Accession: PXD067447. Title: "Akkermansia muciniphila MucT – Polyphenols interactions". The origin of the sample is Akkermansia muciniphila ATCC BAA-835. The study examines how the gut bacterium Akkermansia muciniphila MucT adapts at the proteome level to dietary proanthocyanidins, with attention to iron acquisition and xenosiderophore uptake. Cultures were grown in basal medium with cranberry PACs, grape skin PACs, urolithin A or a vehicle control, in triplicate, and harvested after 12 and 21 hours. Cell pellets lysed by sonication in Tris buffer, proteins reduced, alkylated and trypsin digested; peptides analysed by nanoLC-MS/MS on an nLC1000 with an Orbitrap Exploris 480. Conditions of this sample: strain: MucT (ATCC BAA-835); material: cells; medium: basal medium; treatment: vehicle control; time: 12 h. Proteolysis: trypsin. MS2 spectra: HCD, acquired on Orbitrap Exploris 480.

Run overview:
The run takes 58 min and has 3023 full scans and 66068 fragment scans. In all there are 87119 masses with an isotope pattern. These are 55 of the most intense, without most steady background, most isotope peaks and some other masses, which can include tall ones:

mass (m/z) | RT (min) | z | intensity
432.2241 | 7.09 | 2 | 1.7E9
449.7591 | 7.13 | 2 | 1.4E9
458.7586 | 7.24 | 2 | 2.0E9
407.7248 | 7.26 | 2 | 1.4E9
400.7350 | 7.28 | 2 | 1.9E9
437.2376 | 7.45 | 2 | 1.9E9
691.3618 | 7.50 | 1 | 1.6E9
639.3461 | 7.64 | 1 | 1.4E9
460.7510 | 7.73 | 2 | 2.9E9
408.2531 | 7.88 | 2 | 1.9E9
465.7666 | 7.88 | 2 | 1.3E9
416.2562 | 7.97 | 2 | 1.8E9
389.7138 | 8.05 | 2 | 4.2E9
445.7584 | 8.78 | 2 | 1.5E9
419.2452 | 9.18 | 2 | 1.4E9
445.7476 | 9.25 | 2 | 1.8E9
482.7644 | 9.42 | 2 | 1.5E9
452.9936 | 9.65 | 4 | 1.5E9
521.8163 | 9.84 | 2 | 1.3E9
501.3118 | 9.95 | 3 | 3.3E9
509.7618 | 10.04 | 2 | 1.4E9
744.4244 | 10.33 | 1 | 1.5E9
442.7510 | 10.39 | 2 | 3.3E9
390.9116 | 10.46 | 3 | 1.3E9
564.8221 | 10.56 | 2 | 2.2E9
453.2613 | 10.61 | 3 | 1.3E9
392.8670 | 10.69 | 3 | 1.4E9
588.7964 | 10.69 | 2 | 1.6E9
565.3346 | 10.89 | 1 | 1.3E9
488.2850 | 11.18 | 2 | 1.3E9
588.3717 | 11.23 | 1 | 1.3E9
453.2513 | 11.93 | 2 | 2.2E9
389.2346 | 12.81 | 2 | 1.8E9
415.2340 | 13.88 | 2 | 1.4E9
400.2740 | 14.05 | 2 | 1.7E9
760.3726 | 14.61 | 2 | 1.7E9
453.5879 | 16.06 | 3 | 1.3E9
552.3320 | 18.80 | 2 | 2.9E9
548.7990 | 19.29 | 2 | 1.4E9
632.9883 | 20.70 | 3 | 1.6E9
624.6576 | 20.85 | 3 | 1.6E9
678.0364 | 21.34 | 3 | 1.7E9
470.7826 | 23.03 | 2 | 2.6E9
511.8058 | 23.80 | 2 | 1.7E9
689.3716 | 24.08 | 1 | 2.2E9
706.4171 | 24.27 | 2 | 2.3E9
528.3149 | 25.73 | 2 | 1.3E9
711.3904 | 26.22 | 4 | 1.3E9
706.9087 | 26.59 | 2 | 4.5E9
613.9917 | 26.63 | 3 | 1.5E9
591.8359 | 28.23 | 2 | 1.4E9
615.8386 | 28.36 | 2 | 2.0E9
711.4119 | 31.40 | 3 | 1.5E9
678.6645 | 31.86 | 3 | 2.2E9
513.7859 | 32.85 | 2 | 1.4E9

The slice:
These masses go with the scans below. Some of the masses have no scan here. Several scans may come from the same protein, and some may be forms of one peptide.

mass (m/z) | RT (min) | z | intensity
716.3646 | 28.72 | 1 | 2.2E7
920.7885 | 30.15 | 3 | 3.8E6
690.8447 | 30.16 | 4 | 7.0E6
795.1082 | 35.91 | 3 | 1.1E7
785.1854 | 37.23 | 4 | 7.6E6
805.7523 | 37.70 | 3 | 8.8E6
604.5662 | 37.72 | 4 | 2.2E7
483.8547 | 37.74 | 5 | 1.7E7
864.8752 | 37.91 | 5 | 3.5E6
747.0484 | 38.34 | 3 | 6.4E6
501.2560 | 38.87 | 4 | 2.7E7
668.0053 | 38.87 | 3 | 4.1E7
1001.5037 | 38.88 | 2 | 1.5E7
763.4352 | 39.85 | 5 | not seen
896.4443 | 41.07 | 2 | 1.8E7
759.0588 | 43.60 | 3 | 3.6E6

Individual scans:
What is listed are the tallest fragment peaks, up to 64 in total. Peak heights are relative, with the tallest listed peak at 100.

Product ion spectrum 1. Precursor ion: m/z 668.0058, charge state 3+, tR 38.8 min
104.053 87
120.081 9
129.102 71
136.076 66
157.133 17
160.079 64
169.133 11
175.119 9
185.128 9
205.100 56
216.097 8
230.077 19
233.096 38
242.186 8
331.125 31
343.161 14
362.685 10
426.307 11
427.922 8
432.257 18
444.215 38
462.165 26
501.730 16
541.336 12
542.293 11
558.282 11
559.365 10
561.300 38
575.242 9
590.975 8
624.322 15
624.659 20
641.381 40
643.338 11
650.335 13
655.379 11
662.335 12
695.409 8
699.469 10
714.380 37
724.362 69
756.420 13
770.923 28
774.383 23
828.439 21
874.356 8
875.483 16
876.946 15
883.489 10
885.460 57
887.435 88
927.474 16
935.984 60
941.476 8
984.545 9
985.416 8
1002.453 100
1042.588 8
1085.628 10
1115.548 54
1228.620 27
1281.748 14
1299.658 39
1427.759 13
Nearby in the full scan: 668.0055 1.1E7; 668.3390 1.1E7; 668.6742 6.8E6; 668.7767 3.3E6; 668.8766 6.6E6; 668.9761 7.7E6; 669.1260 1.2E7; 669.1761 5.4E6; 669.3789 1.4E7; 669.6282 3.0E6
Identified fragments:
104.053 → imm M
129.102 → y1-H2O
136.076 → imm Y
157.133 → internal-AL-CO
185.128 → internal-AL
205.100 → a2
216.097 → internal-TN
230.077 → internal-ND
233.096 → b2
242.186 → internal-IK
331.125 → internal-TND
343.161 → internal-NDI
362.685 → y5²⁺
426.307 → internal-IKAL
432.257 → y3
444.215 → y6²⁺
462.165 → b4
501.730 → y7²⁺
561.300 → y4
624.322 → y15³⁺
624.659 → y15³⁺ isotope
650.335 → y10²⁺
662.335 → prec-NH3³⁺
714.380 → y11²⁺
724.362 → y5
770.923 → y12²⁺
774.383 → b7
828.439 → y13²⁺
876.946 → y14-NH3²⁺
885.460 → y14²⁺
887.435 → y6
927.474 → y15-NH3²⁺
935.984 → y15²⁺
1002.453 → y7
1115.548 → y8
1228.620 → y9
1299.658 → y10
1427.759 → y11
Peptide call: MTNDIKALIDYYEREK
Reliability: 0.99

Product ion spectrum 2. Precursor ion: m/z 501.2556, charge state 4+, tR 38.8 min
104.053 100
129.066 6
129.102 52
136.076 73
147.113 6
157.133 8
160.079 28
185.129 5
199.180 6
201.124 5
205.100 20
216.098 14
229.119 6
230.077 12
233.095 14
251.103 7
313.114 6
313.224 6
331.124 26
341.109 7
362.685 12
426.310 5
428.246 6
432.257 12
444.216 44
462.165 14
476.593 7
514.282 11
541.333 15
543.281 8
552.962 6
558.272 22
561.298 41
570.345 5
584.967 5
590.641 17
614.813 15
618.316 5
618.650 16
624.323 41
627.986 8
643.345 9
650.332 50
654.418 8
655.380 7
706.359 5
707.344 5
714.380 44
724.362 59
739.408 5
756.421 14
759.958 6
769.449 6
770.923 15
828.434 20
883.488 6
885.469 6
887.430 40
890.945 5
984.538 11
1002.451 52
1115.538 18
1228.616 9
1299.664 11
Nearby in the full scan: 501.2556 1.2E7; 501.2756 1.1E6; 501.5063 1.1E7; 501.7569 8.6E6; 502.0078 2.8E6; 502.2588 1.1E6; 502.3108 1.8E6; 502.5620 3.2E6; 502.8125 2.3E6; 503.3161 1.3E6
The same neutral mass as scan 1, at another charge and at about the same time. Shared peaks include scan 1's y8, y9, y10, y10²⁺, y11²⁺, y12²⁺, y13²⁺ and y15³⁺.
Identified fragments:
104.053 → imm M
129.102 → y1-H2O
136.076 → imm Y
147.113 → y1
157.133 → internal-AL-CO
185.129 → internal-AL
201.124 → internal-DI-CO
205.100 → a2
216.098 → internal-TN
229.119 → internal-DI
230.077 → internal-ND
233.095 → b2
313.114 → internal-TND-H2O
313.224 → internal-IKA
331.124 → internal-TND
362.685 → y5²⁺
426.310 → internal-IKAL
432.257 → y3
444.216 → y6²⁺
462.165 → b4
476.593 → y11³⁺
514.282 → y12³⁺
558.272 → y8²⁺
561.298 → y4
590.641 → y14³⁺
614.813 → y9²⁺
624.323 → y15³⁺
650.332 → y10²⁺
706.359 → y5-H2O
714.380 → y11²⁺
724.362 → y5
770.923 → y12²⁺
828.434 → y13²⁺
887.430 → y6
1002.451 → y7
1115.538 → y8
1228.616 → y9
1299.664 → y10
Peptide call: MTNDIKALIDYYEREK
Reliability: 0.99

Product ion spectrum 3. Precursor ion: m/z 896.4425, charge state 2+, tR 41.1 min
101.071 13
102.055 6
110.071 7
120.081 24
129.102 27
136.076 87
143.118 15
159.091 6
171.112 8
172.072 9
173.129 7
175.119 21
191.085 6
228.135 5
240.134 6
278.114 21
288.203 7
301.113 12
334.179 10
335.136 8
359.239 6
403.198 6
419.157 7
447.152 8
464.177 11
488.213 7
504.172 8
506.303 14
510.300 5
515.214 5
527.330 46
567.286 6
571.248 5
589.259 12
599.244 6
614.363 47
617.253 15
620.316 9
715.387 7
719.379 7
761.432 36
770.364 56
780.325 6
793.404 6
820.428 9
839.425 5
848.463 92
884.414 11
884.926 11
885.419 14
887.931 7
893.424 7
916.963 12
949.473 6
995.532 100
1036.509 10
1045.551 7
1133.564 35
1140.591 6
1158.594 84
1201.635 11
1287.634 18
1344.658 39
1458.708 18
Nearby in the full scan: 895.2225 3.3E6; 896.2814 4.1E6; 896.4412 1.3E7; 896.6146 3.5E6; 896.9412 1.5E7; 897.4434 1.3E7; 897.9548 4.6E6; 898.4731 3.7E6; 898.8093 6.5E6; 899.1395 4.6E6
Identified fragments:
102.055 → imm E
120.081 → imm F
136.076 → imm Y
143.118 → a2
171.112 → b2
172.072 → internal-NG
175.119 → y1
240.134 → internal-PAA
278.114 → internal-YN
288.203 → y2
301.113 → internal-NGE
334.179 → b3
335.136 → internal-YNG
359.239 → y3
403.198 → internal-FSPA
464.177 → internal-YNGE
488.213 → b5-NH3
510.300 → y5-NH3
527.330 → y5
614.363 → y6
617.253 → b6-NH3
761.432 → y7
780.325 → b7-NH3
848.463 → y8
887.931 → prec-NH3²⁺
995.532 → y9
1140.591 → y10-H2O
1158.594 → y10
1287.634 → y11
1344.658 → y12
1458.708 → y13
Peptide call: GLYNGEYFSFSPAALR
Reliability: 0.99

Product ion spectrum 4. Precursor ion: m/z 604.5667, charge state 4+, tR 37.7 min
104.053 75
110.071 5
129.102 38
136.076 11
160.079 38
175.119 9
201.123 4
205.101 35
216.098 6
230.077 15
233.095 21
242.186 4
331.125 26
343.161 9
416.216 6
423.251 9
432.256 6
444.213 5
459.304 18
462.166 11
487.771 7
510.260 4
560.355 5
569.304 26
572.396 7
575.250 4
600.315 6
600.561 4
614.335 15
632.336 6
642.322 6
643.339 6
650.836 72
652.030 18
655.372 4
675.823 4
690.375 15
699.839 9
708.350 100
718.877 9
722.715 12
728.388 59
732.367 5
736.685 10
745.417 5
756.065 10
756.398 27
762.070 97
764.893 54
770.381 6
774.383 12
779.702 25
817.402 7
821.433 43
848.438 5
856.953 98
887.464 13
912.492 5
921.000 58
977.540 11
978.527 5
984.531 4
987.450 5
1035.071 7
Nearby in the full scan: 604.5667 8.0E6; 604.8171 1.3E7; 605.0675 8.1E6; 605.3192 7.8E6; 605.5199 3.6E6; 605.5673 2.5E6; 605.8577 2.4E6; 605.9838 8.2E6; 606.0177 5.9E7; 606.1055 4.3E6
Relative to scan 1, this peptide measures about 413.24 Da heavier. The peaks in common include scan 1's b2, b4 and b7. Moved by the same mass, divided by the ion's charge: scan 1's y5²⁺ to 569.304 (y9²⁺ here), y6²⁺ to 650.836 (y10²⁺ here), y7²⁺ to 708.350 (y11²⁺ here), y10²⁺ to 856.953 (y14²⁺ here), y11²⁺ to 921.000 (y15²⁺ here).
Identified fragments:
104.053 → imm M
136.076 → imm Y
175.119 → y1
201.123 → internal-LS
205.101 → a2
216.098 → internal-TN
230.077 → internal-ND
233.095 → b2
242.186 → internal-IK
331.125 → internal-TND
343.161 → internal-NDI
423.251 → y7²⁺
432.256 → y4
462.166 → b4
487.771 → y8²⁺
510.260 → y12³⁺
560.355 → y5
569.304 → y9²⁺
575.250 → b5
614.335 → y15³⁺
642.322 → y10-NH3²⁺
650.836 → y10²⁺
652.030 → y16³⁺
690.375 → y17³⁺
699.839 → y11-NH3²⁺
708.350 → y11²⁺
728.388 → y18³⁺
762.070 → y19³⁺
764.893 → y12²⁺
774.383 → b7
821.433 → y13²⁺
848.438 → y14-NH3²⁺
856.953 → y14²⁺
887.464 → b8
912.492 → y15-NH3²⁺
921.000 → y15²⁺
977.540 → y16²⁺
Peptide call: MTNDIKALIDYYEREKGLSR
Reliability: 0.99

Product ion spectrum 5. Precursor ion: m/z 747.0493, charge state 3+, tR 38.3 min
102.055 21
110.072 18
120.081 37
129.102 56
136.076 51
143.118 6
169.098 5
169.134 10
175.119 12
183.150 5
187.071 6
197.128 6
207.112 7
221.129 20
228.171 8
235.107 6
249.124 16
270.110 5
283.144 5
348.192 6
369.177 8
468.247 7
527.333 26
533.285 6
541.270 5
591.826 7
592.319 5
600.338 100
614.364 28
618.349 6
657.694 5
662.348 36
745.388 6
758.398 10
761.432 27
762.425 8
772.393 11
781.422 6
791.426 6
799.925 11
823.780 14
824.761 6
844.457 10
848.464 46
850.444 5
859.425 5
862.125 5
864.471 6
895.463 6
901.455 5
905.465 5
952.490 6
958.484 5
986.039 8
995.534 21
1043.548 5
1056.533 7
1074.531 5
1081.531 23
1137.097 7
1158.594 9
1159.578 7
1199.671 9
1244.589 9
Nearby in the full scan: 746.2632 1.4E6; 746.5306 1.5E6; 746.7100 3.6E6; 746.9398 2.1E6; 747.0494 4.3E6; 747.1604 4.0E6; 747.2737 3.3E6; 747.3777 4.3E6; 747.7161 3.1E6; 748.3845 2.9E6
Relative to scan 3, this peptide measures about 447.26 Da heavier. Shared peaks include scan 3's y1, y5, y6, y7, y8, y9 and y10. Shifted by that mass: scan 3's b3 to 781.422 (b7 here).
Identified fragments:
102.055 → imm E
120.081 → imm F
136.076 → imm Y
175.119 → y1
527.333 → y5
541.270 → b10²⁺
614.364 → y6
761.432 → y7
781.422 → b7
848.464 → y8
859.425 → y15-NH3²⁺
895.463 → b8
952.490 → b9
995.534 → y9
1081.531 → b10
1158.594 → y10
1244.589 → b11
Peptide call: YGVKGLYNGEYFSFSPAALR
Reliability: 0.99

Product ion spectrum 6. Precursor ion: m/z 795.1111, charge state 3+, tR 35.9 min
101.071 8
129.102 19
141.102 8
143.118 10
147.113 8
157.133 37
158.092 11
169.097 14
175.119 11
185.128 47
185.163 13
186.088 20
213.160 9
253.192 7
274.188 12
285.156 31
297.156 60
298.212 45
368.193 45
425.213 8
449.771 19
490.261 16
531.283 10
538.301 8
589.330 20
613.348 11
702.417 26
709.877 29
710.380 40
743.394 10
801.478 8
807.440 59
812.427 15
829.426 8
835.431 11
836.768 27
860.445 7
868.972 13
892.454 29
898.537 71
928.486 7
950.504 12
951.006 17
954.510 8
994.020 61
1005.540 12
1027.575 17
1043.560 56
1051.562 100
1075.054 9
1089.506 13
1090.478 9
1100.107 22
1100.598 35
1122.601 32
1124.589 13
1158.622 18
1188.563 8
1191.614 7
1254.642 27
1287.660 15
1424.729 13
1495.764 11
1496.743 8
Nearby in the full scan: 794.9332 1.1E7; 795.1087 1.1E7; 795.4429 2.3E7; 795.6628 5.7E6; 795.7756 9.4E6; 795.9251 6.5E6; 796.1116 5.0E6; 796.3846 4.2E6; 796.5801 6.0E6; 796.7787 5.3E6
Identified fragments:
157.133 → a2
158.092 → y1-NH3
175.119 → y1
185.128 → b2
185.163 → internal-IV-CO
213.160 → internal-IV
274.188 → y2
298.212 → b3
449.771 → y8²⁺
490.261 → y4
589.330 → y5
613.348 → b11²⁺
702.417 → y6
743.394 → b13²⁺
801.478 → y7
812.427 → y14²⁺
868.972 → y15²⁺
898.537 → y8
950.504 → y16²⁺
951.006 → y16²⁺ isotope
994.020 → y17²⁺
1027.575 → y9
1043.560 → y18²⁺
1100.107 → y19²⁺
1158.622 → y10
1287.660 → y11
1424.729 → y12
1495.764 → y13
Peptide call: ALIVSYLKAHEMEPVLVSEVR
Reliability: 0.99
Likely co-fragmented peptide: GIPAQAPFPGPYFVK/2 at m/z 794.93, with y1 147.113, b6 538.301, y7 807.440, y8 954.510, y9 1051.562, y10 1122.601

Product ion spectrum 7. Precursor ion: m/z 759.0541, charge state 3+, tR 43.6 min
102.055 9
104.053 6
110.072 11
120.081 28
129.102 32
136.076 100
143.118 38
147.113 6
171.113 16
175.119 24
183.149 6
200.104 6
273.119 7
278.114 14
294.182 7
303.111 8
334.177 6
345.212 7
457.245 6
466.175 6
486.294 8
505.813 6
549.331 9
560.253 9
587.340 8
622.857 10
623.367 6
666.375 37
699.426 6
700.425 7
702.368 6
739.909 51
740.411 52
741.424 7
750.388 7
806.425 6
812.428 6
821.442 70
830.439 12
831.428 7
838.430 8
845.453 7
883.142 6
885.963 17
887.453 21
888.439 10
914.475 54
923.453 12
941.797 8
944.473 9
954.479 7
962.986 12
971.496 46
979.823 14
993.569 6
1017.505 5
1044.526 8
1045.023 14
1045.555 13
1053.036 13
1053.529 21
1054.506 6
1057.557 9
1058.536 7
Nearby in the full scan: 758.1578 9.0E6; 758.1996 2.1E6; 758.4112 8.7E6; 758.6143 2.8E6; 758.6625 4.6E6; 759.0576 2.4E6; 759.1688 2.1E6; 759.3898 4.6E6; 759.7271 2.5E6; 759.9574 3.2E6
Relative to scan 3, the neutral mass is about 483.27 Da heavier. The peaks in common include scan 3's b2, b3 and y1.
Identified fragments:
102.055 → imm E
120.081 → imm F
136.076 → imm Y
143.118 → a2
171.113 → b2
175.119 → y1
273.119 → y2-NH3
278.114 → internal-YN
334.177 → b3
505.813 → y9²⁺
549.331 → y10²⁺
622.857 → y11²⁺
666.375 → y12²⁺
739.909 → y13²⁺
740.411 → y13²⁺ isotope
821.442 → y14²⁺
885.963 → y15²⁺
914.475 → y16²⁺
962.986 → y17-NH3²⁺
971.496 → y17²⁺
1053.036 → y18²⁺
1053.529 → y18²⁺ isotope
Peptide call: GLYNGEYFSFSPAALRVLDR
Reliability: 0.99
Likely co-fragmented peptide: MNKVLIPTKLSDVAANTLKTAGYEVIQDADTPLEK/5 at m/z 758.21, with y1 147.113, y4 486.294, y5 587.340, b6 699.426, y6 702.368

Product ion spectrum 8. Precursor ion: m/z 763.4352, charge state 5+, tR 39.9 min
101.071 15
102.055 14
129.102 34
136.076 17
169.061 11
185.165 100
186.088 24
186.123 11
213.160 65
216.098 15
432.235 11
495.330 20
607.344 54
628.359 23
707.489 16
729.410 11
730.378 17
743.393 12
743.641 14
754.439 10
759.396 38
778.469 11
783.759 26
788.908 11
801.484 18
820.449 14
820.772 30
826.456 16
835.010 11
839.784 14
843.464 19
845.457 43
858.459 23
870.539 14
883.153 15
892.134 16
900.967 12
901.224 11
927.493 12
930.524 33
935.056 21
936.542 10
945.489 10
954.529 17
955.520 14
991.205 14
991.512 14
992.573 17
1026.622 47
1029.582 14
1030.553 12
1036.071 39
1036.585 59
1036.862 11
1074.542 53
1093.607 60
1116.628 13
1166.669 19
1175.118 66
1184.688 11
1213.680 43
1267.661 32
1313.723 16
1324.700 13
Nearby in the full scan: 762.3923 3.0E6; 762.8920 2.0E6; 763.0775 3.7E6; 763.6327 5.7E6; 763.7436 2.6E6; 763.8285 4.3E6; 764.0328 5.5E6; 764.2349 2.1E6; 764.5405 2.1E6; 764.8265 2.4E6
Identified fragments:
101.071 → imm Q
102.055 → imm E
129.102 → y1-H2O
136.076 → imm Y
185.165 → a2
186.123 → y2-H2O
213.160 → b2
707.489 → b7
729.410 → y19³⁺
778.469 → y13²⁺
783.759 → y20³⁺
826.456 → y21³⁺
835.010 → y14²⁺
845.457 → y22³⁺
870.539 → y15²⁺
883.153 → y23³⁺
935.056 → y16²⁺
992.573 → y17²⁺
1036.071 → y18²⁺
1093.607 → y19²⁺
1175.118 → y20²⁺
1267.661 → y22²⁺
Peptide call: IVVGKPIPFSQLGQYDSDEAIVSHLRLRTYLLGK
Reliability: 0.90
Likely co-fragmented peptide: RFQPVMVSEPSVEDTIAILR/3 at m/z 763.08, with b3 432.235, b5 628.359, b6 759.396, y7 801.484, y8 930.524, b9 1074.542, y10 1116.628, y11 1213.680

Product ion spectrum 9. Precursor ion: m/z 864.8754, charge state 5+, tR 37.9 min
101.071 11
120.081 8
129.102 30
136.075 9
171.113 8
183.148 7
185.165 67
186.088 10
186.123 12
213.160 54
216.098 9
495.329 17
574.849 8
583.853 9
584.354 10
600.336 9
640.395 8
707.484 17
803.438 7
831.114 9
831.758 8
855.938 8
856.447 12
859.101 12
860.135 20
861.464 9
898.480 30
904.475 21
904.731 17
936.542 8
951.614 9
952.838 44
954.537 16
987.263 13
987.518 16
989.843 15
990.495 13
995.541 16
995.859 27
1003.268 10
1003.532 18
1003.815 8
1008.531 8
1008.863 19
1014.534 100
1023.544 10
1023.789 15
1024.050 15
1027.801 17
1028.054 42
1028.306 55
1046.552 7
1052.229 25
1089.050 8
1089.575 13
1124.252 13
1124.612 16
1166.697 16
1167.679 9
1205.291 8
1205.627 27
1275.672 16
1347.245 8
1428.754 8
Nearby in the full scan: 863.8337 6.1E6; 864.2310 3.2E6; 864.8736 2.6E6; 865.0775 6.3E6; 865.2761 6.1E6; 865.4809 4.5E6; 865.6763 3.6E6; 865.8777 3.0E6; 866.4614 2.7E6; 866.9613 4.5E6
Against scan 8, the neutral mass is about 507.20 Da heavier. The peaks in common include that scan's b2 and b7. Moved by the same mass, divided by the ion's charge: that scan's y19³⁺ to 898.480 (y23³⁺ here), y20³⁺ to 952.838 (y24³⁺ here), y22³⁺ to 1014.534 (y26³⁺ here), y23³⁺ to 1052.229 (y27³⁺ here).
Identified fragments:
101.071 → imm Q
120.081 → imm F
129.102 → y1-H2O
136.075 → imm Y
171.113 → internal-LG
185.165 → a2
186.088 → internal-GQ
186.123 → internal-GK
213.160 → b2
216.098 → internal-SQ
574.849 → b11-H2O²⁺
583.853 → b11²⁺
584.354 → b11²⁺ isotope
640.395 → b12²⁺
707.484 → b7
860.135 → y22³⁺
861.464 → prec-NH3⁵⁺
898.480 → y23³⁺
951.614 → b9
952.838 → y24³⁺
1014.534 → y26³⁺
1052.229 → y27³⁺
1166.697 → b11
1205.291 → y31³⁺
1205.627 → y31³⁺ isotope
1428.754 → y24²⁺
Peptide call: IVVGKPIPFSQLGQYDSDEAIVSHLRLRTYLLGKSYEK
Reliability: 0.60

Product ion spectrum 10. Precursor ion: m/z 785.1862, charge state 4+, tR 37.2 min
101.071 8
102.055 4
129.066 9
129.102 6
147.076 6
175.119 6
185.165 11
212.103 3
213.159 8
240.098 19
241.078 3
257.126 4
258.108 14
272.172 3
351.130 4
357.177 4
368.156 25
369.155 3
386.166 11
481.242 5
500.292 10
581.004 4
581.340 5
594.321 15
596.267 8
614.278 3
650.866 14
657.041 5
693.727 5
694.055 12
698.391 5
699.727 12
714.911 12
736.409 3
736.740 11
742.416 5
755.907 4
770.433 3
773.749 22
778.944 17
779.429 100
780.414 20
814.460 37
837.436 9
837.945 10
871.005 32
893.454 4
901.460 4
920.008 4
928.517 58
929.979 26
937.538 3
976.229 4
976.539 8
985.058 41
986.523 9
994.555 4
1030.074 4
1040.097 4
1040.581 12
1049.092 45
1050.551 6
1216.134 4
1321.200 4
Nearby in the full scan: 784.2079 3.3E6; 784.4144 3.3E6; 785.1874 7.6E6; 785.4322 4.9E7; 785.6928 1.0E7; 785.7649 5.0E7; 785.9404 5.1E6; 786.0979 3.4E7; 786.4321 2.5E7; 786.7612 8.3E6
Identified fragments:
101.071 → imm Q
102.055 → imm E
175.119 → y1
185.165 → a2
213.159 → b2
698.391 → y12²⁺
755.907 → y13²⁺
814.460 → b15²⁺
837.436 → y14²⁺
837.945 → y14²⁺ isotope
901.460 → y15²⁺
929.979 → y16²⁺
986.523 → y17²⁺
1050.551 → y18²⁺
1216.134 → y21²⁺
1321.200 → y23²⁺
Peptide call: IVVGKPIPFSQLGQYDSDEAIVSHLRLR
Reliability: 0.90

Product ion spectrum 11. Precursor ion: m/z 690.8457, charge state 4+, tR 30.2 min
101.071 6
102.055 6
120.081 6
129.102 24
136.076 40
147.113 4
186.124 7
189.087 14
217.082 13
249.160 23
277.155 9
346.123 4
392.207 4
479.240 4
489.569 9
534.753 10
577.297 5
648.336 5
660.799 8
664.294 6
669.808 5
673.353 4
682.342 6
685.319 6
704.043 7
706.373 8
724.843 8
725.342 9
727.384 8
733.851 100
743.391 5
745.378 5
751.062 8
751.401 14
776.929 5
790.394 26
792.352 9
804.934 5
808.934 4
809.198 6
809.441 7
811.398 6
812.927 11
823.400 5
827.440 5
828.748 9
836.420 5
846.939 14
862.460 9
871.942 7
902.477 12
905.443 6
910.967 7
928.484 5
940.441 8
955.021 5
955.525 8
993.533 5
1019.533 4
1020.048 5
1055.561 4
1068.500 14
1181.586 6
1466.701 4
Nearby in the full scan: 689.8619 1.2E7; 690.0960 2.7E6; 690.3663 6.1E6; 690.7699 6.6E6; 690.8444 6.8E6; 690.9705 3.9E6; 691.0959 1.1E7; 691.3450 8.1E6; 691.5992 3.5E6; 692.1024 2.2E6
Identified fragments:
101.071 → imm Q
102.055 → imm E
129.102 → y1-H2O
136.076 → imm Y
147.113 → y1
186.124 → internal-GK
249.160 → a2
277.155 → b2
489.569 → y11³⁺
534.753 → b9²⁺
577.297 → b5
648.336 → b6
685.319 → y10²⁺
724.843 → y11-H2O²⁺
725.342 → y11-NH3²⁺
733.851 → y11²⁺
790.394 → y12²⁺
811.398 → b7
828.748 → y20³⁺
846.939 → y13²⁺
910.967 → y14²⁺
940.441 → b8
1068.500 → b9
1181.586 → b10
1466.701 → y11
Peptide call: YLGKDAYEQLLPYMQREKEEEK
Reliability: 0.90

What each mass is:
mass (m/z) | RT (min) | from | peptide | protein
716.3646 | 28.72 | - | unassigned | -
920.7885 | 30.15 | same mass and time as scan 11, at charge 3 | YLGKDAYEQLLPYMQREKEEEK | Phospholipid/glycerol acyltransferase (B2UPF3)
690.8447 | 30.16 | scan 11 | YLGKDAYEQLLPYMQREKEEEK | Phospholipid/glycerol acyltransferase (B2UPF3)
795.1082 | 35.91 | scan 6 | ALIVSYLKAHEMEPVLVSEVR | Phospholipid/glycerol acyltransferase (B2UPF3)
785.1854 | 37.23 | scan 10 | IVVGKPIPFSQLGQYDSDEAIVSHLRLR | Phospholipid/glycerol acyltransferase (B2UPF3)
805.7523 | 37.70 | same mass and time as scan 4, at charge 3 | MTNDIKALIDYYEREKGLSR | nusA
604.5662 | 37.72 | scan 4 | MTNDIKALIDYYEREKGLSR | nusA
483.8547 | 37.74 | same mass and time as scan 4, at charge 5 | MTNDIKALIDYYEREKGLSR | nusA
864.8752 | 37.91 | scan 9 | IVVGKPIPFSQLGQYDSDEAIVSHLRLRTYLLGKSYEK (uncertain) | Phospholipid/glycerol acyltransferase (B2UPF3), if the peptide is right
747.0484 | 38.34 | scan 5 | YGVKGLYNGEYFSFSPAALR | Phospholipid/glycerol acyltransferase (B2UPF3)
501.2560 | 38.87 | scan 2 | MTNDIKALIDYYEREK | nusA
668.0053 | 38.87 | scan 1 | MTNDIKALIDYYEREK | nusA
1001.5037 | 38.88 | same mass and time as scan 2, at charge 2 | MTNDIKALIDYYEREK | nusA
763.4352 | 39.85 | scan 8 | IVVGKPIPFSQLGQYDSDEAIVSHLRLRTYLLGK | Phospholipid/glycerol acyltransferase (B2UPF3)
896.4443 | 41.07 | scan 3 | GLYNGEYFSFSPAALR | Phospholipid/glycerol acyltransferase (B2UPF3)
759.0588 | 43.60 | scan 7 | GLYNGEYFSFSPAALRVLDR | Phospholipid/glycerol acyltransferase (B2UPF3)

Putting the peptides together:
- Scans 1, 2 and 4: 2 peptides of Transcription termination/antitermination protein NusA (nusA, B2UQQ4). These scans cover residues 1-20 of its 431 residues.
- Scans 3, 5, 6, 7, 8, 10 and 11: 7 peptides of Phospholipid/glycerol acyltransferase (Amuc_0593, B2UPF3). These scans cover residues 243-276, 402-425, 481-501 and 589-610 of its 613 residues. Scan 9 may belong here too.